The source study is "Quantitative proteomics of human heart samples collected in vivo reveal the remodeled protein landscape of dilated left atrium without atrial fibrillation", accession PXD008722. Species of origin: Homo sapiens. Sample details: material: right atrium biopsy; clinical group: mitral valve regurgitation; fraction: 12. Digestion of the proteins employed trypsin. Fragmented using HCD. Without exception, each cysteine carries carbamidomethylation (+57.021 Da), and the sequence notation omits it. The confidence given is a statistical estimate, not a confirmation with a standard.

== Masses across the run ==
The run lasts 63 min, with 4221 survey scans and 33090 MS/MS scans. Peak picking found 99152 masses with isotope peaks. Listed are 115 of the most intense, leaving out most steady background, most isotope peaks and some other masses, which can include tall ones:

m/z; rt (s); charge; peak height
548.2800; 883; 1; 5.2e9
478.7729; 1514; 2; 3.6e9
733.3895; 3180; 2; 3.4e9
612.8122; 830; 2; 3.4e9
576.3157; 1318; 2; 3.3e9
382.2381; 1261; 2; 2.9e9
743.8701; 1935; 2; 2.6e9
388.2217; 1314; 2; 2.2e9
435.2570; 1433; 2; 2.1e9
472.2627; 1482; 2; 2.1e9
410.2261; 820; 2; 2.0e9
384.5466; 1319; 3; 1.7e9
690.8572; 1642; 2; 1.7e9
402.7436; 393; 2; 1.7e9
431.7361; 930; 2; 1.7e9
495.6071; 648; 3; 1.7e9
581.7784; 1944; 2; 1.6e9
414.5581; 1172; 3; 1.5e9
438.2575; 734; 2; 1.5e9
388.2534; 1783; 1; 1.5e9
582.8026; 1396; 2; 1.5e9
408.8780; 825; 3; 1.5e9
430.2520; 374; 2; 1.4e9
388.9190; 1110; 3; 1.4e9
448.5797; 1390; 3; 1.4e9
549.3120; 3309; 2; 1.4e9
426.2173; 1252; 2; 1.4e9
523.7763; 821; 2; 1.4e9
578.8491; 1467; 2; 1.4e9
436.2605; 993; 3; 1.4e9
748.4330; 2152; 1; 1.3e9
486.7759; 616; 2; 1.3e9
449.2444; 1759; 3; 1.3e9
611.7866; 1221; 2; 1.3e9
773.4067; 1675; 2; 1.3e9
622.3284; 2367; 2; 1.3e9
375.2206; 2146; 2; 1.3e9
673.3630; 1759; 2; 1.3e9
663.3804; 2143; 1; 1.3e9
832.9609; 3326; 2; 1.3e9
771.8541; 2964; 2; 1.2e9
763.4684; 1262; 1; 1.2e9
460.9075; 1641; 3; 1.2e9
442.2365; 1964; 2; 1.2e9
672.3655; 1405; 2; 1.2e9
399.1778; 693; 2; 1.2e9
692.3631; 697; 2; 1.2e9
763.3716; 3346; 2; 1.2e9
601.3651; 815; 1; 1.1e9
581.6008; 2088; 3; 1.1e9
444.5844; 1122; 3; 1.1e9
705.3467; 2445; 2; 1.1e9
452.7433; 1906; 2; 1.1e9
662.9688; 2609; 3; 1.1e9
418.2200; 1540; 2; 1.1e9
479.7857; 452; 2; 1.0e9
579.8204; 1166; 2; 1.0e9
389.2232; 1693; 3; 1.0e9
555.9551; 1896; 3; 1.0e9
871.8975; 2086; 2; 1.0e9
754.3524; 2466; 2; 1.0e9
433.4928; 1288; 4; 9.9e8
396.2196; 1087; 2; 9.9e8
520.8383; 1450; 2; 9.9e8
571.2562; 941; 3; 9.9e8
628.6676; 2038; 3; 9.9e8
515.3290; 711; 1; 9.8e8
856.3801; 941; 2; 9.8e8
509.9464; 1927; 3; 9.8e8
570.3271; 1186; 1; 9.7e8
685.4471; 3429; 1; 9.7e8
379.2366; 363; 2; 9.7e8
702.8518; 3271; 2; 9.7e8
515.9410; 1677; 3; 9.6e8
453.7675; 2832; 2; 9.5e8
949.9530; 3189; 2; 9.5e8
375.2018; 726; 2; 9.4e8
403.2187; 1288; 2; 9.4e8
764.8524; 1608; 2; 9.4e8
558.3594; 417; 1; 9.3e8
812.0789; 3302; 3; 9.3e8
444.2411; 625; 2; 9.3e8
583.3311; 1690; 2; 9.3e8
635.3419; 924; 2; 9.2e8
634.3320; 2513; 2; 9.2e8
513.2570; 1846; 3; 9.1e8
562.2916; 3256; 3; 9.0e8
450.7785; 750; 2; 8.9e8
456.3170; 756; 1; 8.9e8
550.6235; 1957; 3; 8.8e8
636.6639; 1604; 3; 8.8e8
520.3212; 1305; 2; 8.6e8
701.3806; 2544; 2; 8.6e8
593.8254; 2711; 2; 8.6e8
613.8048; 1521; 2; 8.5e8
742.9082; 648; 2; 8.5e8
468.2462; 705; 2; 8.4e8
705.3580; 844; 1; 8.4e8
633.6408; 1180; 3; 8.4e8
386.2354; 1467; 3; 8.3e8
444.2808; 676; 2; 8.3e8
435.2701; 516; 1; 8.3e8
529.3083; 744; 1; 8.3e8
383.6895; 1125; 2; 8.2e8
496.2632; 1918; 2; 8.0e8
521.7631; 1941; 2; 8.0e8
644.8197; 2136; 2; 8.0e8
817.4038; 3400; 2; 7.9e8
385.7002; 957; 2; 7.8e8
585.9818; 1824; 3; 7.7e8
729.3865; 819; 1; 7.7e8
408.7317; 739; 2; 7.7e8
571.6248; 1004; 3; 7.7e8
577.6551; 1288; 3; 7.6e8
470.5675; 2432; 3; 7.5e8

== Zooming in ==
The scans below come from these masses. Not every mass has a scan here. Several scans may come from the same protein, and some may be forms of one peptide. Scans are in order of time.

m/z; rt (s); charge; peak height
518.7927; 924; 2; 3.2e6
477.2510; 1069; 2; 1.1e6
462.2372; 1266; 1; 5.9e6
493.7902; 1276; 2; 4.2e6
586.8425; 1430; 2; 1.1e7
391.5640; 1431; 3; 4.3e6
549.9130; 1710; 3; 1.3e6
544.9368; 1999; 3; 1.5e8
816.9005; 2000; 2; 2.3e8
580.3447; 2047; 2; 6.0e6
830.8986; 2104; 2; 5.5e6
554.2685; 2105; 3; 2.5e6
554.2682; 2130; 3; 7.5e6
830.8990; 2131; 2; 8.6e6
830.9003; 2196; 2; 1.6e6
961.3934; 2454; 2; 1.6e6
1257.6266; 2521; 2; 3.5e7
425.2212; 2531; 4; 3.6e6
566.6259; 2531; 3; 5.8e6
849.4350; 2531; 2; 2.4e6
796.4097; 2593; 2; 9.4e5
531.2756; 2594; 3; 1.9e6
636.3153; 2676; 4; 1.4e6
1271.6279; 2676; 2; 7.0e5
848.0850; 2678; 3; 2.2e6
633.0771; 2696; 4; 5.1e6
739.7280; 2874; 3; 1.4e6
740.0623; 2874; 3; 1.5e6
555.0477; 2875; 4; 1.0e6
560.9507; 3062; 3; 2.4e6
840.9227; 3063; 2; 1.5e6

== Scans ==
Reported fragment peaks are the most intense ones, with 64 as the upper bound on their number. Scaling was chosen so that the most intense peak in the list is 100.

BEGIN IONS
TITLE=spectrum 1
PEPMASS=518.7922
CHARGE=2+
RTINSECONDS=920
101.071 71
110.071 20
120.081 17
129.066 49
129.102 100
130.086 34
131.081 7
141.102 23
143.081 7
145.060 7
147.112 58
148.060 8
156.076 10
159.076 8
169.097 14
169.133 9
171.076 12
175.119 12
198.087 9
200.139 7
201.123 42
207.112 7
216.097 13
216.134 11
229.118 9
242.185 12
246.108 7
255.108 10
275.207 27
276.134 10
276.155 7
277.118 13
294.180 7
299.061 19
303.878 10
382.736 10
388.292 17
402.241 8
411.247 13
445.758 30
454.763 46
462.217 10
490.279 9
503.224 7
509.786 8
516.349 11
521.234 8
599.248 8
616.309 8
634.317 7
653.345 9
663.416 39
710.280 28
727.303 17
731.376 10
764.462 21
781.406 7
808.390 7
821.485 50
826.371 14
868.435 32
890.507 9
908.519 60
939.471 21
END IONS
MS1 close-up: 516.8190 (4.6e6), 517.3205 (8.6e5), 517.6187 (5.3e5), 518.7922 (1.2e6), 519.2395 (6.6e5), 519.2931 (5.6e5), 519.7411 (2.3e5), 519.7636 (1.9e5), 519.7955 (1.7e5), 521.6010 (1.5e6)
Match: GASGTFQLKK
Certainty: 0.99
Other possibilities: none in contention
Ions assigned: 129.102 -> y1-H2O | 101.071 -> a2 | 908.519 -> y8 | 147.112 -> y1 | 821.485 -> y7 | 129.066 -> b2 | 454.763 -> y8++ | 663.416 -> y5 | 130.086 -> y1-NH3 | 445.758 -> y8-H2O++ | 275.207 -> y2 | 764.462 -> y6 | 388.292 -> y3 | 120.081 -> imm(F) | 216.097 -> b3 | 411.247 -> y7++ | 242.185 -> internal-LK | 516.349 -> y4 | 382.736 -> y6++ | 276.134 -> internal-FQ | 255.108 -> b4-H2O | 490.279 -> y9++ | 198.087 -> b3-H2O | 890.507 -> y8-H2O | 509.786 -> prec-H2O++ | 159.076 -> internal-AS | 402.241 -> y7-H2O++ | 521.234 -> b6 | 246.108 -> internal-SGT | 503.224 -> b6-H2O | 131.081 -> internal-AS-CO | 145.060 -> internal-SG

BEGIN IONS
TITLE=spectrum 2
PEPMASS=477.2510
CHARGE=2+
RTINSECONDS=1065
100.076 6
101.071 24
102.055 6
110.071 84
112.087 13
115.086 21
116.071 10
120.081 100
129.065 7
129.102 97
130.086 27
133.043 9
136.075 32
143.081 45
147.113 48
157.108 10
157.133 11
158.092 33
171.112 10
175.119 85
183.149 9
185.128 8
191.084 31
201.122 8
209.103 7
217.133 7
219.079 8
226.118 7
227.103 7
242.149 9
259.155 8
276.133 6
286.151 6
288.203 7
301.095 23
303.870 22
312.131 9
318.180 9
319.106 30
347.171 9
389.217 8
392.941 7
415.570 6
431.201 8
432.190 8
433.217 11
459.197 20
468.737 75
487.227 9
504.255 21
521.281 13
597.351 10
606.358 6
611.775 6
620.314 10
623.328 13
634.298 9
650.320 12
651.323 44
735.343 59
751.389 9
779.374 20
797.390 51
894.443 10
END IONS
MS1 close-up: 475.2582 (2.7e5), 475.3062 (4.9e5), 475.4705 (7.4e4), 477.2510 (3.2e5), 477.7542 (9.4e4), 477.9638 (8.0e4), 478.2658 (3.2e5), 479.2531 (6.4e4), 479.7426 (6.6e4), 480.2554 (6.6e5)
Match: RFEAFQR
Certainty: 0.99
Other possibilities: none in contention
Ions assigned: 120.081 -> imm(F) | 175.119 -> y1 | 468.737 -> prec-NH3++ | 797.390 -> y6 | 651.323 -> b5 | 158.092 -> y1-NH3 | 101.071 -> imm(Q) | 504.255 -> b4 | 779.374 -> b6 | 521.281 -> y4 | 623.328 -> a5 | 112.087 -> imm(R-NH3) | 650.320 -> y5 | 433.217 -> b3 | 157.108 -> y1-H2O | 751.389 -> a6 | 634.298 -> b5-NH3 | 347.171 -> internal-AFQ | 487.227 -> b4-NH3 | 286.151 -> y2-NH3 | 102.055 -> imm(E)

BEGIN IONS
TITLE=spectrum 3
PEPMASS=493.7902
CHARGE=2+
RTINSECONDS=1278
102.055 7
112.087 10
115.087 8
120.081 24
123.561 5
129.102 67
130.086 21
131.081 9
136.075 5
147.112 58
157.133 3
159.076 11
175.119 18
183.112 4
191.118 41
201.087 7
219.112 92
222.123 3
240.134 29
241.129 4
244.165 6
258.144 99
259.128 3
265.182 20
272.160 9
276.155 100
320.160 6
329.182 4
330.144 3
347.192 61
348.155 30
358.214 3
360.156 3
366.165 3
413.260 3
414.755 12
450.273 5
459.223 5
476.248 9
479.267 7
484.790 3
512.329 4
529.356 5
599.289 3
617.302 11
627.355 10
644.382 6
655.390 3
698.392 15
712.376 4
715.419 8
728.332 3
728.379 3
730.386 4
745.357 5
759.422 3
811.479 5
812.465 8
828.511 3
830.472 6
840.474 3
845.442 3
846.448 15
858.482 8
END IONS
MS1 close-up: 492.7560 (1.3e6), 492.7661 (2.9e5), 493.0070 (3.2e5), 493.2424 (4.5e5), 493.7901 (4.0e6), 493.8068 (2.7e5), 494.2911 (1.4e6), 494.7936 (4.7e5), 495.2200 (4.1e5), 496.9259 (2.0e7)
Match: SALADVVRR
Certainty: 0.99
Other possibilities: none in contention
Ions assigned: 265.182 -> y4++ | 175.119 -> y1 | 698.392 -> y6-NH3 | 414.755 -> y7++ | 159.076 -> b2 | 627.355 -> y5-NH3 | 112.087 -> imm(R-NH3) | 131.081 -> a2 | 272.160 -> b3 | 715.419 -> y6 | 812.465 -> b8 | 244.165 -> a3 | 644.382 -> y5 | 811.479 -> y7-NH3 | 529.356 -> y4 | 450.273 -> y8++ | 512.329 -> y4-NH3 | 358.214 -> y6++ | 413.260 -> y3-NH3 | 828.511 -> y7

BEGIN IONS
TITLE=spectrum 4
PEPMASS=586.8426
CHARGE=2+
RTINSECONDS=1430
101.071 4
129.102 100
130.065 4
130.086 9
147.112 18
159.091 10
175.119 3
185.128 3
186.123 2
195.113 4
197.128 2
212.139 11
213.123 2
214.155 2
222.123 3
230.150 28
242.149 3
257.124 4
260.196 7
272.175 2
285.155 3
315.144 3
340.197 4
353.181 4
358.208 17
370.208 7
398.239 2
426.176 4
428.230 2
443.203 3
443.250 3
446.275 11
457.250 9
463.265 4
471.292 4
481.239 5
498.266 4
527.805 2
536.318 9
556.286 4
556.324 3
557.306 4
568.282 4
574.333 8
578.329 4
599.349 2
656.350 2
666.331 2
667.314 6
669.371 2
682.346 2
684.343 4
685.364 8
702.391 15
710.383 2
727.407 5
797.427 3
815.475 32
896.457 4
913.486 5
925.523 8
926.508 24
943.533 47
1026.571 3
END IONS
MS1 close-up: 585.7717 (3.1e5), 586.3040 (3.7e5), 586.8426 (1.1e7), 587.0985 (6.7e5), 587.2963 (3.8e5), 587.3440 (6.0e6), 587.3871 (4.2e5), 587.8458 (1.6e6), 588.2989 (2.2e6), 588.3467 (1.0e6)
Match: TKQIQQWIK
Certainty: 0.99
Other possibilities: none in contention
Ions assigned: 129.102 -> y1-H2O | 943.533 -> y7 | 815.475 -> y6 | 230.150 -> b2 | 926.508 -> y7-NH3 | 147.112 -> y1 | 358.208 -> b3 | 702.391 -> y5 | 446.275 -> y3 | 212.139 -> b2-H2O | 159.091 -> imm(W) | 536.318 -> y8++ | 130.086 -> y1-NH3 | 457.250 -> b7++ | 574.333 -> y4 | 685.364 -> y5-NH3 | 260.196 -> y2 | 370.208 -> internal-QIQ | 913.486 -> b7 | 727.407 -> b6 | 556.286 -> internal-IQQW | 340.197 -> b3-H2O | 578.329 -> prec-NH3++ | 471.292 -> b4 | 257.124 -> internal-QQ | 101.071 -> imm(Q) | 557.306 -> y4-NH3 | 896.457 -> b7-NH3 | 498.266 -> internal-QIQQ | 443.203 -> internal-QQW | 242.149 -> internal-QI | 1026.571 -> b8 | 556.324 -> y4-H2O | 315.144 -> internal-QW | 213.123 -> b2-NH3 | 214.155 -> internal-QI-CO | 428.230 -> internal-QWI | 527.805 -> y8-NH3++ | 599.349 -> b5 | 710.383 -> b6-NH3

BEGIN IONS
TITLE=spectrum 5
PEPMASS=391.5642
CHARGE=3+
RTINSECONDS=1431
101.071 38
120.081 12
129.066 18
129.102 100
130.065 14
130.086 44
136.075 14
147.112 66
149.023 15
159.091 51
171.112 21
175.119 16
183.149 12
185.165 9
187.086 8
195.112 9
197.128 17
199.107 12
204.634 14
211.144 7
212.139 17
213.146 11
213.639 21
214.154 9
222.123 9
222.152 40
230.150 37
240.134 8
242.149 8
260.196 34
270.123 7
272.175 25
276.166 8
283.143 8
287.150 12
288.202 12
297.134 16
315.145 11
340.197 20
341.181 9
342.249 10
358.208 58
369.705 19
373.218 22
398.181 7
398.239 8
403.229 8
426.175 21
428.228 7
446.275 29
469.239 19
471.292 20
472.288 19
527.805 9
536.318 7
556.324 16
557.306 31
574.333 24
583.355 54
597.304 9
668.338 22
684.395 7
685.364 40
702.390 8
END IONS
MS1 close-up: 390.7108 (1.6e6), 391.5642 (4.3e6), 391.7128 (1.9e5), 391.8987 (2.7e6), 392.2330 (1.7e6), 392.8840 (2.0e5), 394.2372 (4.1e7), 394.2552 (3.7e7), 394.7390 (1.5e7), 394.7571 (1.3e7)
Same neutral mass as scan 4, at another charge and at about the same time. Shared peaks include that scan's b3, b4, y1, y2, y3, y4, y5 and y8++.
Match: TKQIQQWIK
Certainty: 0.99
Other possibilities: none in contention
Ions assigned: 129.102 -> y1-H2O | 147.112 -> y1 | 358.208 -> b3 | 159.091 -> imm(W) | 130.086 -> y1-NH3 | 685.364 -> y5-NH3 | 101.071 -> imm(Q) | 230.150 -> b2 | 260.196 -> y2 | 557.306 -> y4-NH3 | 446.275 -> y3 | 574.333 -> y4 | 471.292 -> b4 | 340.197 -> b3-H2O | 212.139 -> b2-H2O | 556.324 -> y4-H2O | 341.181 -> b3-NH3 | 527.805 -> y8-NH3++ | 702.390 -> y5 | 536.318 -> y8++ | 428.228 -> internal-QWI

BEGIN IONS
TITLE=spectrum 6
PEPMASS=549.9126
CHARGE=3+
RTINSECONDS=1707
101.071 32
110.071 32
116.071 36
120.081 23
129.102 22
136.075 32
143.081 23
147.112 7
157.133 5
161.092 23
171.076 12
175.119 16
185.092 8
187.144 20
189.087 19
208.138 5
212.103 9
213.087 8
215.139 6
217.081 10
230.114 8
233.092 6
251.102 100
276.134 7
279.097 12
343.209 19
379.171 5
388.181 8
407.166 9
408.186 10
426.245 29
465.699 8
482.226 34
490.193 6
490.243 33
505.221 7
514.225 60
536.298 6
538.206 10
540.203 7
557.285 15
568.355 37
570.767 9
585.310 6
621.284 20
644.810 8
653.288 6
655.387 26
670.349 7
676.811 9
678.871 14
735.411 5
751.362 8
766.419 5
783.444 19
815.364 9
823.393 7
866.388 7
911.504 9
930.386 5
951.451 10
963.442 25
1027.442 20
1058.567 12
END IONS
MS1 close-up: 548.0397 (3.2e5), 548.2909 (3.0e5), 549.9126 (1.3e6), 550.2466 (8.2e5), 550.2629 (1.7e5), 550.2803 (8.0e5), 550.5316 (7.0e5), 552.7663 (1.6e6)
Match: DYQTLPDGHMPAM(+15.99)R
Certainty: 0.98
Other possibilities: none in contention
Ions assigned: 251.102 -> a2 | 514.225 -> b9++ | 490.243 -> y4 | 101.071 -> imm(Q) | 110.071 -> imm(H) | 136.075 -> imm(Y) | 426.245 -> y4-CH4SO | 963.442 -> y9-CH4SO | 1027.442 -> b9 | 621.284 -> b5 | 175.119 -> y1 | 557.285 -> y5-CH4SO | 279.097 -> b2 | 538.206 -> internal-PDGHM | 408.186 -> y7++ | 815.364 -> y7 | 407.166 -> internal-PDGH | 676.811 -> y12-NH3++ | 570.767 -> y10++ | 465.699 -> y8++ | 751.362 -> y7-CH4SO | 866.388 -> y8-CH4SO | 505.221 -> b9-H2O++ | 490.193 -> b4-H2O | 930.386 -> y8

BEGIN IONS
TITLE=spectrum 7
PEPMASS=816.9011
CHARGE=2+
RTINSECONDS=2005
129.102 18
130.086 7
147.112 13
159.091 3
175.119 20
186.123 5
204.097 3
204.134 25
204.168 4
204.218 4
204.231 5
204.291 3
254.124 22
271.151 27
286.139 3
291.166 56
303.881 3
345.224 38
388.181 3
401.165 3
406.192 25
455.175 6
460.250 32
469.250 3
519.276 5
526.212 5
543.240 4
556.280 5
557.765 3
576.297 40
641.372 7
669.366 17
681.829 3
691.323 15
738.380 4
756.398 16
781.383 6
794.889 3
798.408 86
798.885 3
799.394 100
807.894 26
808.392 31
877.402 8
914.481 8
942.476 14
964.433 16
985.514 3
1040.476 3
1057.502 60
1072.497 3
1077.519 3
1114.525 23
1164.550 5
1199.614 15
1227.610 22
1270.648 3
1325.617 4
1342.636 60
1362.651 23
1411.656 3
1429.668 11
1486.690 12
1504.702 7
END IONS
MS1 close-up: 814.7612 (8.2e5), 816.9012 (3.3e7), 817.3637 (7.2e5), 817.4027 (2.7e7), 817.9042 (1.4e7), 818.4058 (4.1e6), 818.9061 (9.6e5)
Match: NRPTSISWDGLDSGK
Certainty: 0.99
Other possibilities: none in contention
Ions assigned: 1057.502 -> b9 | 1342.636 -> b12 | 291.166 -> y3 | 576.297 -> y6 | 808.392 -> prec-NH3++ | 271.151 -> b2 | 807.894 -> prec-H2O++ | 406.192 -> y4 | 204.134 -> y2 | 1362.651 -> y13 | 1114.525 -> b10 | 1227.610 -> b11 | 254.124 -> b2-NH3 | 129.102 -> y1-H2O | 669.366 -> b6 | 964.433 -> y9 | 756.398 -> b7 | 691.323 -> y7 | 1199.614 -> a11 | 942.476 -> b8 | 147.112 -> y1 | 1486.690 -> b14 | 1429.668 -> b13 | 914.481 -> a8 | 877.402 -> y8 | 130.086 -> y1-NH3 | 641.372 -> a6 | 556.280 -> b5 | 186.123 -> y2-H2O | 1164.550 -> y11 | 519.276 -> y5 | 738.380 -> b7-H2O | 1325.617 -> b12-NH3 | 388.181 -> y4-H2O | 469.250 -> b4 | 286.139 -> internal-PTS | 557.765 -> b10++ | 1077.519 -> y10 | 159.091 -> imm(W) | 1411.656 -> b13-H2O | 681.829 -> y13++ | 401.165 -> internal-DGLD | 1040.476 -> b9-NH3

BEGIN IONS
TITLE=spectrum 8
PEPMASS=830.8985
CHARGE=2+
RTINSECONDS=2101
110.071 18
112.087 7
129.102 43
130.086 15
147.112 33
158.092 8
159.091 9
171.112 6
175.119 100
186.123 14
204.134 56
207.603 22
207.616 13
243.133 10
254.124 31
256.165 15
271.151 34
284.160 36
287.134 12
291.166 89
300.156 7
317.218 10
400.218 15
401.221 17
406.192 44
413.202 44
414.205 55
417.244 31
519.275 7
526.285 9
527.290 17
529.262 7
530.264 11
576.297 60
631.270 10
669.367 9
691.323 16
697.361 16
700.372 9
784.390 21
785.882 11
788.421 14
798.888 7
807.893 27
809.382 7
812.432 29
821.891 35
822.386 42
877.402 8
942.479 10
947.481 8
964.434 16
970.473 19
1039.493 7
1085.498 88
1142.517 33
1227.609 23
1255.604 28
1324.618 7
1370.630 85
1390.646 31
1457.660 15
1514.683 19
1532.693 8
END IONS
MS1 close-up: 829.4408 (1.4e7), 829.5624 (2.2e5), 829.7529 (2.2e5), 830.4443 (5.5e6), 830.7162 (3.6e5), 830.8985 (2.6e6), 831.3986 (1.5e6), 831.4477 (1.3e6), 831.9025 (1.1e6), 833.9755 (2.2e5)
Compared with scan 7, the neutral mass is about 27.99 Da heavier. The peaks in common include that scan's y2, y3, y4, y5, y6, y7, y8 and y9. Moved by the same mass: that scan's b6 to 697.361, b7 to 784.390, b8 to 970.473, b9 to 1085.498, b10 to 1142.517.
Match: NRPTS(+27.99)ISWDGLDSGK
Certainty: 0.55
Other possibilities: NRPT(+27.99)SISWDGLDSGK (0.30); something else (0.15)
Localization is not certain.
Ions assigned (top candidate): 291.166 -> y3 | 1085.498 -> b9 | 1370.630 -> b12 | 576.297 -> y6 | 204.134 -> y2 | 406.192 -> y4 | 129.102 -> y1-H2O | 822.386 -> prec-NH3++ | 821.891 -> prec-H2O++ | 271.151 -> b2 | 147.112 -> y1 | 1142.517 -> b10 | 1390.646 -> y13 | 254.124 -> b2-NH3 | 1255.604 -> b11 | 1227.609 -> a11 | 784.390 -> b7 | 1514.683 -> b14 | 970.473 -> b8 | 691.323 -> y7 | 697.361 -> b6 | 964.434 -> y9 | 1457.660 -> b13 | 130.086 -> y1-NH3 | 186.123 -> y2-H2O | 942.479 -> a8 | 669.367 -> a6 | 159.091 -> imm(W) | 877.402 -> y8 | 112.087 -> imm(R-NH3) | 519.275 -> y5 | 171.112 -> internal-GL

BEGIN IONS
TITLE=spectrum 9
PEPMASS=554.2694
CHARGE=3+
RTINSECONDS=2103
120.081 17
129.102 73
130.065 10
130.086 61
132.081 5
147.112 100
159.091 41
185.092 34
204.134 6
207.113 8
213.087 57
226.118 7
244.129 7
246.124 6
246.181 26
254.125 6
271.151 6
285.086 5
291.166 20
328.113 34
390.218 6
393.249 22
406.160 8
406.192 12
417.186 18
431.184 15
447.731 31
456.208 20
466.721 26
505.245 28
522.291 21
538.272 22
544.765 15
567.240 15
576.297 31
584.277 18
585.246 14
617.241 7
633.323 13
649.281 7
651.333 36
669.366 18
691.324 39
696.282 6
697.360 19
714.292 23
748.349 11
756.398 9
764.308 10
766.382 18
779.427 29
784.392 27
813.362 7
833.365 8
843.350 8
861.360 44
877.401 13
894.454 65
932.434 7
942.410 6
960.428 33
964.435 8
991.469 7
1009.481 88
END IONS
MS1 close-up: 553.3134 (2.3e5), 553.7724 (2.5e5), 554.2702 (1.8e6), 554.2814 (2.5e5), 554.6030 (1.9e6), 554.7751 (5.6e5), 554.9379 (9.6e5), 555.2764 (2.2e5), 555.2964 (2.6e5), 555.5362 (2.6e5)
Compared with scan 7, this peptide measures about 28.00 Da heavier. Shared peaks include that scan's y1, y2, y3, y4, y6, y7, y8 and y9. Moved by the same mass: that scan's b5 to 584.277, b6 to 697.360, b7 to 784.392.
Match: NRPTS(+27.99)ISWDGLDSGK
Certainty: 0.50
Other possibilities: NRPT(+27.99)SISWDGLDSGK (0.30); something else (0.20)
Localization is not certain.
Ions assigned (top candidate): 147.112 -> y1 | 129.102 -> y1-H2O | 130.086 -> y1-NH3 | 159.091 -> imm(W) | 691.324 -> y7 | 576.297 -> y6 | 784.392 -> b7 | 291.166 -> y3 | 697.360 -> b6 | 669.366 -> a6 | 584.277 -> b5 | 766.382 -> b7-H2O | 877.401 -> y8 | 406.192 -> y4 | 756.398 -> a7 | 964.435 -> y9 | 204.134 -> y2 | 271.151 -> b2 | 254.125 -> b2-NH3

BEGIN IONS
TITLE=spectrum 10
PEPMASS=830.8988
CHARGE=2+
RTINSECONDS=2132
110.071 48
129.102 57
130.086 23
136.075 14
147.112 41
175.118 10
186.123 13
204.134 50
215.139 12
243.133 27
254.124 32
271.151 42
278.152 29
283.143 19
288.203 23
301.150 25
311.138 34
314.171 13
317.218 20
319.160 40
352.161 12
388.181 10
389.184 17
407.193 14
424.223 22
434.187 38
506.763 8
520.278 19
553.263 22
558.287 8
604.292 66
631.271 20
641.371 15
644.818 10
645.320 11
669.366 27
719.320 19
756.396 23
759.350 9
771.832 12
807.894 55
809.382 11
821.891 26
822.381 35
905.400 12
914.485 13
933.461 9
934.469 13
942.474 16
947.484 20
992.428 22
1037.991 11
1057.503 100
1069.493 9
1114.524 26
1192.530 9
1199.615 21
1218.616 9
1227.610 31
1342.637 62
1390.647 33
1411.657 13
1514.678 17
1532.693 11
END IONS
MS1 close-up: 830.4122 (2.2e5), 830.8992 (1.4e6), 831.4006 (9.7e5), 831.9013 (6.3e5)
Compared with scan 7, this peptide measures about 28.00 Da heavier. The peaks in common include scan 7's b7, b8, b9, b10, b11, b12, y1 and y2. Shifted by that mass: that scan's b14 to 1514.678, y3 to 319.160, y4 to 434.187, y6 to 604.292, y7 to 719.320.
Match: NRPTSISWDGLDS(+27.99)GK
Certainty: 0.90
Other possibilities: none in contention
Ions assigned: 1057.503 -> b9 | 604.292 -> y6 | 1342.637 -> b12 | 129.102 -> y1-H2O | 204.134 -> y2 | 271.151 -> b2 | 147.112 -> y1 | 319.160 -> y3 | 434.187 -> y4 | 822.381 -> prec-NH3++ | 1390.647 -> y13 | 254.124 -> b2-NH3 | 1227.610 -> b11 | 669.366 -> b6 | 1114.524 -> b10 | 821.891 -> prec-H2O++ | 301.150 -> y3-H2O | 756.396 -> b7 | 130.086 -> y1-NH3 | 553.263 -> y10++ | 992.428 -> y9 | 1199.615 -> a11 | 719.320 -> y7 | 1514.678 -> b14 | 942.474 -> b8 | 641.371 -> a6 | 914.485 -> a8 | 186.123 -> y2-H2O | 905.400 -> y8

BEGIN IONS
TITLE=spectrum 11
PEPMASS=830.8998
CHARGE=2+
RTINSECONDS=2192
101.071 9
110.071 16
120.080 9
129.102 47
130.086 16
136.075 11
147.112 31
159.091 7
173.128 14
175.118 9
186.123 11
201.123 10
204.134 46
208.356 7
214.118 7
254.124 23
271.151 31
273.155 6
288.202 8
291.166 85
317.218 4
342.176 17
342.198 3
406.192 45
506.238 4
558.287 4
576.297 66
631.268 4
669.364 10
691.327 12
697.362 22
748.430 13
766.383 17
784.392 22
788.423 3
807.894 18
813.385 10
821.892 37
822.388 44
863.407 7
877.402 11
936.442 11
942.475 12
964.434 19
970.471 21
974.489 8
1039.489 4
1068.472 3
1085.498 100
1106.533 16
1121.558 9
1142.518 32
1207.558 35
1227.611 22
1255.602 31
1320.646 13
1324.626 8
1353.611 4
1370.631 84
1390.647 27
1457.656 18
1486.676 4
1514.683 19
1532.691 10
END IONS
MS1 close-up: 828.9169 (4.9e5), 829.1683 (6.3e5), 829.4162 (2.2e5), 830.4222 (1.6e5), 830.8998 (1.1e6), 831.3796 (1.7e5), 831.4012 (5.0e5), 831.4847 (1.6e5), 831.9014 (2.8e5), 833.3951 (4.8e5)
Same precursor as scan 10. A modification may sit on another residue here, which would move the fragments between the two sites. Recurring here: scan 10's b2, b14, y1, y2 and y13.
Match: NRPTS(+27.99)ISWDGLDSGK
Certainty: 0.55
Other possibilities: NRPT(+27.99)SISWDGLDSGK (0.35)
Localization is not certain.
Ions assigned (top candidate): 1085.498 -> b9 | 291.166 -> y3 | 1370.631 -> b12 | 576.297 -> y6 | 129.102 -> y1-H2O | 204.134 -> y2 | 406.192 -> y4 | 822.388 -> prec-NH3++ | 821.892 -> prec-H2O++ | 1142.518 -> b10 | 147.112 -> y1 | 1255.602 -> b11 | 271.151 -> b2 | 1390.647 -> y13 | 254.124 -> b2-NH3 | 784.392 -> b7 | 697.362 -> b6 | 1227.611 -> a11 | 970.471 -> b8 | 1514.683 -> b14 | 964.434 -> y9 | 1457.656 -> b13 | 766.383 -> b7-H2O | 130.086 -> y1-NH3 | 173.128 -> internal-IS-CO | 942.475 -> a8 | 691.327 -> y7 | 186.123 -> y2-H2O | 877.402 -> y8 | 201.123 -> internal-IS | 669.364 -> a6 | 159.091 -> imm(W) | 273.155 -> y3-H2O | 558.287 -> y6-H2O | 1353.611 -> b12-NH3 | 1068.472 -> b9-NH3

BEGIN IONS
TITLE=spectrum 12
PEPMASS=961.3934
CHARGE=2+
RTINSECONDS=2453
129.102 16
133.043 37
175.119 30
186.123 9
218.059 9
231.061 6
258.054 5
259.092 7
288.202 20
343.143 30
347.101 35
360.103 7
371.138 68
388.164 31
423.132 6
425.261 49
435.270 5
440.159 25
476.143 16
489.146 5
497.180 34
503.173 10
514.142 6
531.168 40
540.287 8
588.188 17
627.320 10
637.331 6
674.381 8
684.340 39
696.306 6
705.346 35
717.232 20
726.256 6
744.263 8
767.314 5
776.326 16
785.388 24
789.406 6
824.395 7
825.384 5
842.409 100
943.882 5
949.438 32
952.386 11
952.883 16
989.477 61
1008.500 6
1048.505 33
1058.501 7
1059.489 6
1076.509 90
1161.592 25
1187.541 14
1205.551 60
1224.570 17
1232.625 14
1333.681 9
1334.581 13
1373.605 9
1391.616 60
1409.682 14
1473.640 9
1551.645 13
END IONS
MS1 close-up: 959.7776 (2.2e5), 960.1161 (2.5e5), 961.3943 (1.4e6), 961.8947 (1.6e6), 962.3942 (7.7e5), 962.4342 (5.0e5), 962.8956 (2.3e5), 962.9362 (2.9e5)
Match: CN(-17.03)LCGEESFGTGSDHLR
Certainty: 0.75
Other possibilities: something else (0.25)
Ions assigned: 842.409 -> y8 | 1076.509 -> y10 | 371.138 -> b3 | 989.477 -> y9 | 1205.551 -> y11 | 1391.616 -> y13 | 425.261 -> y3 | 531.168 -> b4 | 684.340 -> y6 | 133.043 -> a1 | 347.101 -> internal-CGE | 175.119 -> y1 | 343.143 -> a3 | 785.388 -> y7 | 717.232 -> b6 | 288.202 -> y2 | 588.188 -> b5 | 952.883 -> prec-NH3++ | 776.326 -> y14++ | 476.143 -> internal-CGEE | 1187.541 -> y11-H2O | 1551.645 -> y14 | 952.386 -> prec-H2O++ | 627.320 -> y5 | 503.173 -> a4 | 1373.605 -> y13-H2O | 218.059 -> internal-CG | 540.287 -> y4 | 1058.501 -> y10-H2O | 824.395 -> y8-H2O | 259.092 -> internal-EE | 696.306 -> y13++ | 1059.489 -> y10-NH3 | 514.142 -> b4-NH3 | 767.314 -> y14-H2O++ | 258.054 -> b2 | 825.384 -> y8-NH3

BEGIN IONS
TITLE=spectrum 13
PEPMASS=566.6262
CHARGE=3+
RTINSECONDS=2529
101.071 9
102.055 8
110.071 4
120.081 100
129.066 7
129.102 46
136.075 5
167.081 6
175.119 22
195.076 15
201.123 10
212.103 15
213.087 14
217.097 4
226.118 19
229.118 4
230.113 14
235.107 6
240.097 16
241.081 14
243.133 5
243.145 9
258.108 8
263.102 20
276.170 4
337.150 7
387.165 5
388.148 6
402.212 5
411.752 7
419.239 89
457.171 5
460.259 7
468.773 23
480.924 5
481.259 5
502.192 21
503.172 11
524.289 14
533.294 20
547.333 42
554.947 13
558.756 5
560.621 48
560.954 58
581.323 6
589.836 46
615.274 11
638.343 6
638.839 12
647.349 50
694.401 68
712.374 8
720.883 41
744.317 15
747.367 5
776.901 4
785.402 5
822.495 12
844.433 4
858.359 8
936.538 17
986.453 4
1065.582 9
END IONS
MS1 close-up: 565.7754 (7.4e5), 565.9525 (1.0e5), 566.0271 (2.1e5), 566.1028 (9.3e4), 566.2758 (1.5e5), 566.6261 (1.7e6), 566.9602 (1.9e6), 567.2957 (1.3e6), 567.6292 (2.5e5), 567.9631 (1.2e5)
Match: QEFDLENKFKPFR
Certainty: 0.99
Other possibilities: none in contention
Ions assigned: 120.081 -> imm(F) | 419.239 -> y3 | 694.401 -> y5 | 560.954 -> prec-NH3+++ | 647.349 -> y10++ | 560.621 -> prec-H2O+++ | 589.836 -> y9++ | 547.333 -> y4 | 720.883 -> y11++ | 468.773 -> y7++ | 175.119 -> y1 | 502.192 -> b4-H2O | 533.294 -> y8++ | 263.102 -> internal-FD | 936.538 -> y7 | 240.097 -> b2-H2O | 744.317 -> b6-H2O | 524.289 -> y8-H2O++ | 230.113 -> a2 | 241.081 -> b2-NH3 | 638.839 -> y10-NH3++ | 822.495 -> y6 | 503.172 -> b4-NH3 | 615.274 -> b5-H2O | 201.123 -> internal-DL-CO | 101.071 -> a1 | 243.145 -> internal-NK | 1065.582 -> y8 | 258.108 -> b2 | 102.055 -> imm(E) | 858.359 -> b7-H2O | 712.374 -> y11-NH3++ | 411.752 -> y6++ | 460.259 -> y7-NH3++ | 581.323 -> y9-NH3++ | 388.148 -> b3-NH3 | 638.343 -> y10-H2O++ | 235.107 -> internal-FD-CO | 402.212 -> y3-NH3 | 785.402 -> y12++ | 387.165 -> b3-H2O | 481.259 -> y11+++ 13C | 243.133 -> internal-LE | 480.924 -> y11+++ | 229.118 -> internal-DL | 986.453 -> b8-H2O | 276.170 -> internal-KF

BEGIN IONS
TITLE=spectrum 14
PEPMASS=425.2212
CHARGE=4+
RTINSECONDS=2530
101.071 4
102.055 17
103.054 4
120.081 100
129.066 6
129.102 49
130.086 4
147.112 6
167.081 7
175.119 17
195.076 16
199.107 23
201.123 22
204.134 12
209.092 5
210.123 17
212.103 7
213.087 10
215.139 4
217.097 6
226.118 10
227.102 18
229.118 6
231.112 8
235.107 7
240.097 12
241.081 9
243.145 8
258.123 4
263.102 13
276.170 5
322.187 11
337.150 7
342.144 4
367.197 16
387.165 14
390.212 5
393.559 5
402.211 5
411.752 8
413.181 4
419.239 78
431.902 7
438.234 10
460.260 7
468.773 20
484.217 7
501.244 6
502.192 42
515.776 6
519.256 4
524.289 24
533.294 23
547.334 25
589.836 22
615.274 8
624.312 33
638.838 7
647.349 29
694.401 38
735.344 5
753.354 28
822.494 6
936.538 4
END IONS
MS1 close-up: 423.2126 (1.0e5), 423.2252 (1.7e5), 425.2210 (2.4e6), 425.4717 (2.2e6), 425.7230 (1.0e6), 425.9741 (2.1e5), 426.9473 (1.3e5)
The same neutral mass as scan 13, in a different charge state and at about the same time. Shared peaks include scan 13's y5, y6, y6++, y7, y7++, y8++, y9++ and y10++.
Match: QEFDLENKFKPFR
Certainty: 0.99
Other possibilities: none in contention
Ions assigned: 120.081 -> imm(F) | 419.239 -> y3 | 502.192 -> b4-H2O | 694.401 -> y5 | 647.349 -> y10++ | 547.334 -> y4 | 524.289 -> y8-H2O++ | 533.294 -> y8++ | 201.123 -> internal-DL-CO | 589.836 -> y9++ | 468.773 -> y7++ | 102.055 -> imm(E) | 175.119 -> y1 | 210.123 -> y3++ | 387.165 -> b3-H2O | 263.102 -> internal-FD | 240.097 -> b2-H2O | 322.187 -> y2 | 241.081 -> b2-NH3 | 615.274 -> b5-H2O | 411.752 -> y6++ | 243.145 -> internal-NK | 638.838 -> y10-NH3++ | 460.260 -> y7-NH3++ | 235.107 -> internal-FD-CO | 431.902 -> y10+++ | 229.118 -> internal-DL | 822.494 -> y6 | 393.559 -> y9+++ | 402.211 -> y3-NH3 | 276.170 -> internal-KF | 390.212 -> internal-NKF | 519.256 -> internal-ENKF | 936.538 -> y7 | 101.071 -> a1

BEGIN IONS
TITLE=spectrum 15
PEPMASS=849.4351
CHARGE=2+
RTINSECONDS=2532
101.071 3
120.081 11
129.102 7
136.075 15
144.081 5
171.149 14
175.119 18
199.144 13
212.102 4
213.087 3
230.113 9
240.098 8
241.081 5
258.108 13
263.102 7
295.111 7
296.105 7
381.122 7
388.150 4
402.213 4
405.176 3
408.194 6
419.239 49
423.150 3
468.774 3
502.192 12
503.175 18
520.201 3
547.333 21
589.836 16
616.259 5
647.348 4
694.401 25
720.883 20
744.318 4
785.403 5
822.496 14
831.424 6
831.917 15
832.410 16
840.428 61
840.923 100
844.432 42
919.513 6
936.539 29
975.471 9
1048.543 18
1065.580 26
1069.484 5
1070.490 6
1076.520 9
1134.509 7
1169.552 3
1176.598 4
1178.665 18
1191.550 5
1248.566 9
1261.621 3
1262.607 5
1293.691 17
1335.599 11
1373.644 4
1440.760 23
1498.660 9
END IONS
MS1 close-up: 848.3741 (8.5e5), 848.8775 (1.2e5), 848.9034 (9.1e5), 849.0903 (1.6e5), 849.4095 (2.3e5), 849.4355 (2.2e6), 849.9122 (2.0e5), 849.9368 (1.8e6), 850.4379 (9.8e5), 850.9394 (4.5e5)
Same neutral mass as scan 14, at another charge and at about the same time. The peaks in common include scan 14's y3, y4, y5, y6, y7, y7++, y9++ and y10++.
Match: QEFDLENKFKPFR
Certainty: 0.99
Other possibilities: none in contention
Ions assigned: 840.923 -> prec-NH3++ | 840.428 -> prec-H2O++ | 419.239 -> y3 | 936.539 -> y7 | 1065.580 -> y8 | 694.401 -> y5 | 1440.760 -> y11 | 547.333 -> y4 | 720.883 -> y11++ | 175.119 -> y1 | 1178.665 -> y9 | 503.175 -> b4-NH3 | 1293.691 -> y10 | 589.836 -> y9++ | 822.496 -> y6 | 258.108 -> b2 | 502.192 -> b4-H2O | 120.081 -> imm(F) | 230.113 -> a2 | 240.098 -> b2-H2O | 263.102 -> internal-FD | 1134.509 -> b9-NH3 | 919.513 -> y7-NH3 | 785.403 -> y12++ | 616.259 -> b5-NH3 | 241.081 -> b2-NH3 | 1262.607 -> b10-NH3 | 388.150 -> b3-NH3 | 647.348 -> y10++ | 744.318 -> b6-H2O | 402.213 -> y3-NH3 | 520.201 -> b4 | 405.176 -> b3 | 101.071 -> a1 | 1261.621 -> b10-H2O | 468.774 -> y7++
Further peaks fit a co-eluting peptide: VVYSGDTMPCEALVR [z=2] - 199.144 -> b2 | 844.432 -> y7 | 975.471 -> y8 | 1076.520 -> y9 | 1191.550 -> y10 | 1248.566 -> y11 | 1335.599 -> y12 | 1498.660 -> y13

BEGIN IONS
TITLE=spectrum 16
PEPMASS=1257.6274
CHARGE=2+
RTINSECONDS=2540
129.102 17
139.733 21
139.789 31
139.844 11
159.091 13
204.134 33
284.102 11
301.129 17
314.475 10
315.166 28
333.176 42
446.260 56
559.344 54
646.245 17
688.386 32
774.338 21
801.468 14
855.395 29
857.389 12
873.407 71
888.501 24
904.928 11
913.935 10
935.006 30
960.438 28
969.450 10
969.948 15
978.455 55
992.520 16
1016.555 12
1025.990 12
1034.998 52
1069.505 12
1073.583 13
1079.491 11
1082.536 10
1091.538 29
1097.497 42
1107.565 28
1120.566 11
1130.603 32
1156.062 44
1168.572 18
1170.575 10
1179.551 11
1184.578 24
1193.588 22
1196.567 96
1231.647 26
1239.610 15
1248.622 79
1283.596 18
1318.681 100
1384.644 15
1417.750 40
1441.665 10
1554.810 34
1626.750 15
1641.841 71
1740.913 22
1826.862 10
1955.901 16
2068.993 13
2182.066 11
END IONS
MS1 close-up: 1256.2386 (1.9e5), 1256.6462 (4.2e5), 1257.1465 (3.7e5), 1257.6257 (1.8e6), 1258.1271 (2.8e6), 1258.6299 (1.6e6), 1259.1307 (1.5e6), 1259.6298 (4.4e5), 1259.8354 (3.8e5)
Match: WNTEDKVSHVSTGGGASLELLEGK
Certainty: 0.99
Other possibilities: none in contention
Ions assigned: 1318.681 -> y14 | 1196.567 -> b10 | 1248.622 -> prec-H2O++ | 873.407 -> b7 | 1641.841 -> y17 | 446.260 -> y4 | 978.455 -> b19++ | 559.344 -> y5 | 1034.998 -> b20++ | 1156.062 -> b22++ | 1097.497 -> b9 | 333.176 -> y3 | 1417.750 -> y15 | 1554.810 -> y16 | 204.134 -> y2 | 1130.603 -> y12 | 688.386 -> y6 | 935.006 -> y19++ | 855.395 -> b7-H2O | 1091.538 -> b21++ | 315.166 -> y3-H2O | 960.438 -> b8 | 1107.565 -> y22++ | 1231.647 -> y13 | 1184.578 -> b23++ | 888.501 -> y8 | 1740.913 -> y18 | 774.338 -> b6 | 1168.572 -> a10 | 1283.596 -> b11 | 129.102 -> y1-H2O | 301.129 -> b2 | 646.245 -> b5 | 992.520 -> y20++ | 1955.901 -> b19 | 1626.750 -> b16 | 1384.644 -> b12 | 969.948 -> b19-NH3++ | 801.468 -> y7 | 159.091 -> imm(W) | 2068.993 -> b20 | 1073.583 -> y11 | 1016.555 -> y10 | 1069.505 -> a9 | 857.389 -> b17++ | 1025.990 -> b20-H2O++ | 1179.551 -> b10-NH3 | 1079.491 -> b9-H2O | 284.102 -> b2-NH3 | 2182.066 -> b21 | 904.928 -> b18-H2O++ | 1441.665 -> b13 | 1826.862 -> b18 | 969.450 -> b19-H2O++ | 913.935 -> b18++ | 1082.536 -> b21-H2O++

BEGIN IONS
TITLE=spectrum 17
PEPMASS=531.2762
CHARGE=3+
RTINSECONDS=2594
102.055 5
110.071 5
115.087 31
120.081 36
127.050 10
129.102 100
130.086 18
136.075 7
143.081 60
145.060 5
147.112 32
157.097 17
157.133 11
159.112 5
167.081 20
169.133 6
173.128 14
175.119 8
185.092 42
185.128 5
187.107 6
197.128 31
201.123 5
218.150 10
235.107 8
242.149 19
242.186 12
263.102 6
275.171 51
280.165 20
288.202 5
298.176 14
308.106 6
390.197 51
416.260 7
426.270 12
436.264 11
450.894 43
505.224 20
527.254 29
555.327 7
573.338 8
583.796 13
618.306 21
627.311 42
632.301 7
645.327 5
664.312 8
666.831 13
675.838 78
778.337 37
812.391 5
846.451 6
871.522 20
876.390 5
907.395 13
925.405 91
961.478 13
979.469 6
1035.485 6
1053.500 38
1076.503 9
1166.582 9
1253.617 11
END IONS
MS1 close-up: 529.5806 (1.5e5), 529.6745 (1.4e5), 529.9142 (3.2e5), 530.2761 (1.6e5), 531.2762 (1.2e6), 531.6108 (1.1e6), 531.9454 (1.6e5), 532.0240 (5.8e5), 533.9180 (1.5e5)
Match: AAVPSIKFCLDN(+0.98)GAK
Certainty: 0.99
Other possibilities: none in contention
Ions assigned: 129.102 -> y1-H2O | 925.405 -> y8 | 675.838 -> y12++ | 143.081 -> b2 | 275.171 -> y3 | 390.197 -> y4 | 450.894 -> y12+++ | 627.311 -> y11++ | 185.092 -> internal-PS | 1053.500 -> y9 | 778.337 -> y7 | 120.081 -> imm(F) | 147.112 -> y1 | 197.128 -> internal-VP | 115.087 -> a2 | 527.254 -> y9++ | 618.306 -> y6 | 280.165 -> internal-PSI-H2O | 167.081 -> internal-PS-H2O | 505.224 -> y5 | 242.149 -> b3 | 130.086 -> y1-NH3 | 157.097 -> internal-PS-CO | 298.176 -> internal-PSI | 583.796 -> y10++ | 666.831 -> y12-H2O++ | 907.395 -> y8-H2O | 242.186 -> internal-IK | 426.270 -> internal-PSIK | 1253.617 -> y11 | 218.150 -> y2 | 1166.582 -> y10 | 573.338 -> internal-PSIKF | 1035.485 -> y9-H2O | 308.106 -> internal-FC | 169.133 -> internal-VP-CO | 201.123 -> y2-NH3

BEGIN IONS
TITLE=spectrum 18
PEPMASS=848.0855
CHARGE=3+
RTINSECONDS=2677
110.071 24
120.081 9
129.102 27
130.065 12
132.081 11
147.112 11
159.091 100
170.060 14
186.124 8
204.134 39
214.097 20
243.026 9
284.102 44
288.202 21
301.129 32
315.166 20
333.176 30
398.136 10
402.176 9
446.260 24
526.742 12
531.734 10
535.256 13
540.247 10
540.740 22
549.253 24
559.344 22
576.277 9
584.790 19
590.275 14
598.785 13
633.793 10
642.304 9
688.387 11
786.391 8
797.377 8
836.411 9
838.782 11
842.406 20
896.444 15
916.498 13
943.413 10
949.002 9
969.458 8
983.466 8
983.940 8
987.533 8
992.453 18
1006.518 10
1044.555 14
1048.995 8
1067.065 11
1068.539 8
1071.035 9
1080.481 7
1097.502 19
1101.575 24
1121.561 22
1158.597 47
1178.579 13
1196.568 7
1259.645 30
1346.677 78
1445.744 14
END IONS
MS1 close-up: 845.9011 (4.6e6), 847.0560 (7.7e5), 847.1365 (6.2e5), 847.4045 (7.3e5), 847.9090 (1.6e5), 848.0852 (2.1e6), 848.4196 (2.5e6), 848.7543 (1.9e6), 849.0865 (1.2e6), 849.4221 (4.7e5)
Relative to scan 16, this peptide measures about 27.99 Da heavier. Recurring here: scan 16's b2, b9, b10, y2, y3, y4, y5 and y6. Shifted by that mass, divided by the ion's charge: scan 16's b19++ to 992.453, b20++ to 1048.995, y8 to 916.498, y10 to 1044.555, y11 to 1101.575.
Match: WNTEDKVSHVSTGGGAS(+27.99)LELLEGK
Certainty: 0.90
Other possibilities: none in contention
Ions assigned: 159.091 -> imm(W) | 1346.677 -> y14 | 1158.597 -> y12 | 284.102 -> b2-NH3 | 204.134 -> y2 | 301.129 -> b2 | 333.176 -> y3 | 1259.645 -> y13 | 129.102 -> y1-H2O | 446.260 -> y4 | 549.253 -> b9++ | 1101.575 -> y11 | 110.071 -> imm(H) | 1121.561 -> y22++ | 540.740 -> b9-NH3++ | 559.344 -> y5 | 842.406 -> prec-NH3+++ | 315.166 -> y3-H2O | 1097.502 -> b9 | 992.453 -> b19++ | 1445.744 -> y15 | 1044.555 -> y10 | 590.275 -> b10-NH3++ | 598.785 -> b10++ | 916.498 -> y8 | 1178.579 -> y23++ | 147.112 -> y1 | 688.387 -> y6 | 633.793 -> b11-NH3++ | 943.413 -> b8-NH3 | 1006.518 -> y20++ | 540.247 -> b9-H2O++ | 1071.035 -> y21++ | 949.002 -> y19++ | 642.304 -> b11++ | 402.176 -> b3 | 983.940 -> b19-NH3++ | 987.533 -> y9 | 1048.995 -> b20++ | 186.124 -> y2-H2O | 1196.568 -> b10 | 1080.481 -> b9-NH3

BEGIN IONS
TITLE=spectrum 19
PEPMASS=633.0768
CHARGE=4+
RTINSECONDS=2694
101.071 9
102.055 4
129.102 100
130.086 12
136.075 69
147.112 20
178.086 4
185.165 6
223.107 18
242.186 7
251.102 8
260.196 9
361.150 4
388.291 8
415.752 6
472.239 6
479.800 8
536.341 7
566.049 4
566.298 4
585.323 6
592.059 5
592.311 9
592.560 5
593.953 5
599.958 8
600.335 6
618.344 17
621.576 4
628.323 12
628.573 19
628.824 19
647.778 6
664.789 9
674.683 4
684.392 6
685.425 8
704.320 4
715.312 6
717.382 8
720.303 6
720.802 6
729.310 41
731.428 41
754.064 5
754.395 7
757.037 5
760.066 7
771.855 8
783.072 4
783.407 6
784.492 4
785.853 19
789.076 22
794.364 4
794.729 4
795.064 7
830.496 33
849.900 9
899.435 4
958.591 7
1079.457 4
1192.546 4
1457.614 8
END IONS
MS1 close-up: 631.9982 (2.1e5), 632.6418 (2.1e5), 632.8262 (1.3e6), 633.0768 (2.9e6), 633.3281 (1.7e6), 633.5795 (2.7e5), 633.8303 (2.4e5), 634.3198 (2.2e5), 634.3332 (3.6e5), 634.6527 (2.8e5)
Match: WENLSNHVTDMDKKLLESQIK with an M+1 precursor
Certainty: 0.60
Other possibilities: something else (0.40)
Ions assigned: 129.102 -> y1-H2O | 830.496 -> y7 | 147.112 -> y1 | 628.573 -> prec-NH3++++ | 785.853 -> b13++ | 628.824 -> prec-NH3++++ 13C | 130.086 -> y1-NH3 | 628.323 -> prec-H2O++++ | 849.900 -> b14++ | 101.071 -> imm(Q) | 260.196 -> y2 | 479.800 -> y8++ | 958.591 -> y8 | 795.064 -> b20+++ 13C | 242.186 -> y2-H2O | 415.752 -> y7++ | 757.037 -> b19+++ | 102.055 -> imm(E) | 794.729 -> b20+++

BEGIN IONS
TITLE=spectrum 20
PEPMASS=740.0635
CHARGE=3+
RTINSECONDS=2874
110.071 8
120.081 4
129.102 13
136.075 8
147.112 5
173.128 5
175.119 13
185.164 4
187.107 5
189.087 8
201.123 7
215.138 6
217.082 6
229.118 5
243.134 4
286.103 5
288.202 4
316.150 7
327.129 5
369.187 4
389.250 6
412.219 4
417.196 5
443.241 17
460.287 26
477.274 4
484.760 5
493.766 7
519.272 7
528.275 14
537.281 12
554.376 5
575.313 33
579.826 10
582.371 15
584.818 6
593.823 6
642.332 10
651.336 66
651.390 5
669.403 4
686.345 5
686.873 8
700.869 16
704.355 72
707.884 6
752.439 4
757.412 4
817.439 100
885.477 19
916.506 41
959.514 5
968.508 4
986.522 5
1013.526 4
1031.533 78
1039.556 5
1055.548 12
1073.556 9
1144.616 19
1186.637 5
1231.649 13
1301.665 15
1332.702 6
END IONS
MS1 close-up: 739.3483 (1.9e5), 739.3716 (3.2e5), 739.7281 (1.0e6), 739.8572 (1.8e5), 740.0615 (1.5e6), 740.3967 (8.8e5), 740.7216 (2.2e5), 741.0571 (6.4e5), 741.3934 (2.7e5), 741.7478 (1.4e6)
Match: KRSPISTDTSLDVLEDATLR with an M+1 precursor
Certainty: 0.99
Other possibilities: none in contention
Ions assigned: 817.439 -> y7 | 1031.533 -> y9 | 704.355 -> y6 | 651.336 -> b12++ | 916.506 -> y8 | 575.313 -> y5 | 460.287 -> y4 | 1144.616 -> y10 | 885.477 -> b8 | 443.241 -> b8++ | 700.869 -> b13++ | 1301.665 -> b12 | 582.371 -> b5 | 528.275 -> b10-H2O++ | 175.119 -> y1 | 1231.649 -> y11 | 537.281 -> b10++ | 1055.548 -> b10-H2O | 642.332 -> b12-H2O++ | 1073.556 -> b10 | 189.087 -> internal-ST | 493.766 -> b9++ | 201.123 -> internal-IS | 316.150 -> internal-SLD | 593.823 -> b11++ | 584.818 -> b11-H2O++ | 389.250 -> y3 | 1332.702 -> y12 | 217.082 -> internal-TD | 215.138 -> internal-TL | 686.345 -> y6-H2O | 173.128 -> internal-IS-CO | 651.390 -> b6-H2O | 1186.637 -> b11 | 229.118 -> internal-LD | 417.196 -> internal-ISTD | 986.522 -> b9 | 484.760 -> b9-H2O++ | 554.376 -> a5 | 757.412 -> b14++ | 1013.526 -> y9-H2O | 968.508 -> b9-H2O | 288.202 -> y2 | 669.403 -> b6 | 243.134 -> internal-LE | 752.439 -> b7-H2O

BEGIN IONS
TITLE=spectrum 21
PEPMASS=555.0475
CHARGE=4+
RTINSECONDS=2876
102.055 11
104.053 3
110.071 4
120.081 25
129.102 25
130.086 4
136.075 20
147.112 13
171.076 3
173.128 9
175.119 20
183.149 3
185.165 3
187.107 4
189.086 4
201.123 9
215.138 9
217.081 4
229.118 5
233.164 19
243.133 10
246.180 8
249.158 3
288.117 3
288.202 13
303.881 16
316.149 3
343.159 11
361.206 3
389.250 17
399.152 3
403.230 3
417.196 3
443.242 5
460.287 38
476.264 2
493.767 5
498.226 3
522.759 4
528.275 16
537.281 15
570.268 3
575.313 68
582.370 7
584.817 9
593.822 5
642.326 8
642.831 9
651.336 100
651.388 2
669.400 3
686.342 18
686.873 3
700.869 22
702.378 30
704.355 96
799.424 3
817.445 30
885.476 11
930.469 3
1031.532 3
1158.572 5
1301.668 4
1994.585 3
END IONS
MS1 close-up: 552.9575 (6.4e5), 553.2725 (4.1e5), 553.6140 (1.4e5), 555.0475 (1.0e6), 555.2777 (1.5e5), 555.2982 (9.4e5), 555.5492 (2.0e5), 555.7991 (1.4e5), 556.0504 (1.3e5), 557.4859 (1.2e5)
Match: KRSPISTDTSLDVLEDATLR
Certainty: 0.99
Other possibilities: none in contention
Ions assigned: 651.336 -> b12++ | 704.355 -> y6 | 575.313 -> y5 | 460.287 -> y4 | 817.445 -> y7 | 700.869 -> b13++ | 175.119 -> y1 | 686.342 -> y6-H2O | 389.250 -> y3 | 528.275 -> b10-H2O++ | 537.281 -> b10++ | 288.202 -> y2 | 102.055 -> imm(E) | 885.476 -> b8 | 243.133 -> internal-LE | 173.128 -> internal-IS-CO | 215.138 -> internal-TL | 642.831 -> b12-H2O++ 13C | 201.123 -> internal-IS | 584.817 -> b11-H2O++ | 642.326 -> b12-H2O++ | 582.370 -> b5 | 493.767 -> b9++ | 593.822 -> b11++ | 229.118 -> internal-LD | 443.242 -> b8++ | 1301.668 -> b12 | 217.081 -> internal-TD | 189.086 -> internal-ST | 1031.532 -> y9 | 288.117 -> internal-DAT | 417.196 -> internal-ISTD | 171.076 -> internal-ST-H2O | 799.424 -> y7-H2O | 669.400 -> b6 | 316.149 -> internal-SLD | 651.388 -> b6-H2O

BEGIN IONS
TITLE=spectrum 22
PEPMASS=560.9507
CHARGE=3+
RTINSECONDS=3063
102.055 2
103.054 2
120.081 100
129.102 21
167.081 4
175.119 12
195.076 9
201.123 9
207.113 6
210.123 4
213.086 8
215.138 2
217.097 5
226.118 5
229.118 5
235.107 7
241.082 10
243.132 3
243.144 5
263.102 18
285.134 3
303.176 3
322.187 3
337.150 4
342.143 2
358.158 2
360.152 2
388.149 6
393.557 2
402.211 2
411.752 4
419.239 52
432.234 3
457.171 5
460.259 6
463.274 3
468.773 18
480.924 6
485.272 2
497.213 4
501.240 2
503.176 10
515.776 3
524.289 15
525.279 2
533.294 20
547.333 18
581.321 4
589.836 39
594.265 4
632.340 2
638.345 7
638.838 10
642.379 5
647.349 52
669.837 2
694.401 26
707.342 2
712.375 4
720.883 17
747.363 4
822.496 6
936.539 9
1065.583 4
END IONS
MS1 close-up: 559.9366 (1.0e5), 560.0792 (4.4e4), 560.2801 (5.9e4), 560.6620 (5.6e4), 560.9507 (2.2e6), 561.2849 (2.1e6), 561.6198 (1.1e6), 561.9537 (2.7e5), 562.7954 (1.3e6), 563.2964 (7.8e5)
Against scan 15, this peptide measures about 17.03 Da lighter. The peaks in common include scan 15's y5, y6, y7, y7++, y8, y9++, y10++ and y11++. Shifted by that mass: scan 15's b2 to 241.082, b3 to 388.149, b4 to 503.176.
Match: (-17.03)-QEFDLENKFKPFR
Certainty: 0.99
Other possibilities: none in contention
Ions assigned: 120.081 -> imm(F) | 647.349 -> y10++ | 419.239 -> y3 | 589.836 -> y9++ | 694.401 -> y5 | 533.294 -> y8++ | 263.102 -> internal-FD | 468.773 -> y7++ | 547.333 -> y4 | 720.883 -> y11++ | 524.289 -> y8-H2O++ | 175.119 -> y1 | 503.176 -> b4 | 241.082 -> b2 | 638.838 -> y10-NH3++ | 201.123 -> internal-DL-CO | 936.539 -> y7 | 213.086 -> a2 | 638.345 -> y10-H2O++ | 235.107 -> internal-FD-CO | 822.496 -> y6 | 480.924 -> y11+++ | 388.149 -> b3 | 460.259 -> y7-NH3++ | 243.144 -> internal-NK | 229.118 -> internal-DL | 411.752 -> y6++ | 581.321 -> y9-NH3++ | 712.375 -> y11-NH3++ | 210.123 -> y3++ | 1065.583 -> y8 | 322.187 -> y2 | 243.132 -> internal-LE | 402.211 -> y3-NH3 | 358.158 -> internal-DLE | 215.138 -> internal-LE-CO | 102.055 -> imm(E) | 485.272 -> internal-LENK | 360.152 -> a3

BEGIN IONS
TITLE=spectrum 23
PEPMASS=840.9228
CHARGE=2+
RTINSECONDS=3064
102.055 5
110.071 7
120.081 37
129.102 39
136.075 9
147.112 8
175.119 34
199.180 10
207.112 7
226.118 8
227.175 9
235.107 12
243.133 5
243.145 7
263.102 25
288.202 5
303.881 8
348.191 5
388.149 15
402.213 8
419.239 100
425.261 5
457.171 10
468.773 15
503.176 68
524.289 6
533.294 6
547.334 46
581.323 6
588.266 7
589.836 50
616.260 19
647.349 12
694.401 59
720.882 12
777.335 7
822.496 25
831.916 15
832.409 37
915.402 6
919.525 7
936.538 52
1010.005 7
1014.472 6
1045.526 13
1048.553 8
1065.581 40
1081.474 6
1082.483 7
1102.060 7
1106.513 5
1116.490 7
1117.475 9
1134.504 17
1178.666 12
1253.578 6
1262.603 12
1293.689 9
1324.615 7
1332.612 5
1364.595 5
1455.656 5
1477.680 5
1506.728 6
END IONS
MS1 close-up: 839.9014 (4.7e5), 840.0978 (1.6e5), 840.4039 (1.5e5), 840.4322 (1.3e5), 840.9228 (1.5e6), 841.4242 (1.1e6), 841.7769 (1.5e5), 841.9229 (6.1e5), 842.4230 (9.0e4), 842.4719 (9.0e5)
The same neutral mass as scan 22, at another charge and at about the same time. Recurring here: scan 22's y6, y7, y7++, y8, y8++, y9++, y10++ and y11++.
Match: (-17.03)-QEFDLENKFKPFR
Certainty: 0.99
Other possibilities: none in contention
Ions assigned: 419.239 -> y3 | 503.176 -> b4 | 694.401 -> y5 | 936.538 -> y7 | 589.836 -> y9++ | 547.334 -> y4 | 1065.581 -> y8 | 832.409 -> prec-NH3++ | 120.081 -> imm(F) | 175.119 -> y1 | 822.496 -> y6 | 263.102 -> internal-FD | 616.260 -> b5 | 1134.504 -> b9 | 831.916 -> prec-H2O++ | 468.773 -> y7++ | 388.149 -> b3 | 1262.603 -> b10 | 1178.666 -> y9 | 235.107 -> internal-FD-CO | 720.882 -> y11++ | 647.349 -> y10++ | 1117.475 -> b9-NH3 | 1293.689 -> y10 | 1048.553 -> y8-NH3 | 402.213 -> y3-NH3 | 1116.490 -> b9-H2O | 588.266 -> a5 | 243.145 -> internal-NK | 533.294 -> y8++ | 1506.728 -> b12 | 524.289 -> y8-H2O++ | 581.323 -> y9-NH3++ | 243.133 -> internal-LE | 1106.513 -> a9 | 102.055 -> imm(E)

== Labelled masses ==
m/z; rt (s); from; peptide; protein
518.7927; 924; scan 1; GASGTFQLKK; HP1BP3
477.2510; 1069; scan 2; RFEAFQR; SYNE2
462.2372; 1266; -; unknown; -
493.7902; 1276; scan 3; SALADVVRR; EML1
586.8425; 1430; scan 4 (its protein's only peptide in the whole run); TKQIQQWIK; MTIF3 (rests on one peptide)
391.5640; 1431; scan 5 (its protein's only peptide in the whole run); TKQIQQWIK; MTIF3 (rests on one peptide)
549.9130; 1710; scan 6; DYQTLPDGHMPAM(+15.99)R; ABLIM1
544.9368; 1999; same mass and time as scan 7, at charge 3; NRPTSISWDGLDSGK; PEBP1
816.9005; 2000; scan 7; NRPTSISWDGLDSGK; PEBP1
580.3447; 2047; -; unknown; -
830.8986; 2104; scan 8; NRPTS(+27.99)ISWDGLDSGK (site uncertain); PEBP1
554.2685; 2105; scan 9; NRPTS(+27.99)ISWDGLDSGK (site uncertain); PEBP1
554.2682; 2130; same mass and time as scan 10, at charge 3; NRPTSISWDGLDS(+27.99)GK; PEBP1
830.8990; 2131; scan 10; NRPTSISWDGLDS(+27.99)GK; PEBP1
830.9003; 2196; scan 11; NRPTS(+27.99)ISWDGLDSGK (site uncertain); PEBP1
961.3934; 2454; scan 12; CN(-17.03)LCGEESFGTGSDHLR (uncertain); PGM5, if the peptide is right
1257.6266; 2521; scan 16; WNTEDKVSHVSTGGGASLELLEGK; PGK1 (or a close relative)
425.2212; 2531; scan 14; QEFDLENKFKPFR; PGM5
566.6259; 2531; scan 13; QEFDLENKFKPFR; PGM5
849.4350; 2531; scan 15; QEFDLENKFKPFR; PGM5
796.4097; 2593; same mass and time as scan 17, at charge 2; AAVPSIKFCLDN(+0.98)GAK; PGK1
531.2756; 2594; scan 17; AAVPSIKFCLDN(+0.98)GAK; PGK1
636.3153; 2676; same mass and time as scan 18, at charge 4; WNTEDKVSHVSTGGGAS(+27.99)LELLEGK; PGK1 (or a close relative)
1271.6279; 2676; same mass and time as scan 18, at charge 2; WNTEDKVSHVSTGGGAS(+27.99)LELLEGK; PGK1 (or a close relative)
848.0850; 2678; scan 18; WNTEDKVSHVSTGGGAS(+27.99)LELLEGK; PGK1 (or a close relative)
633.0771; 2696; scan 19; WENLSNHVTDMDKKLLESQIK with an M+1 precursor (uncertain); SYNE2, if the peptide is right
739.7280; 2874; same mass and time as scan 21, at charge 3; KRSPISTDTSLDVLEDATLR; SCN7A
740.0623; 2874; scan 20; KRSPISTDTSLDVLEDATLR with an M+1 precursor; SCN7A
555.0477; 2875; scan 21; KRSPISTDTSLDVLEDATLR; SCN7A
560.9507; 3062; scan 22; (-17.03)-QEFDLENKFKPFR; PGM5
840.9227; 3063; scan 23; (-17.03)-QEFDLENKFKPFR; PGM5

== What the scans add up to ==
- Scans 16, 17 and 18: 2 peptides of Phosphoglycerate kinase 1 (PGK1, P00558). These scans cover residues 42-56 and 383-406 of its 417 residues. 1 of the peptides could also come from a close relative.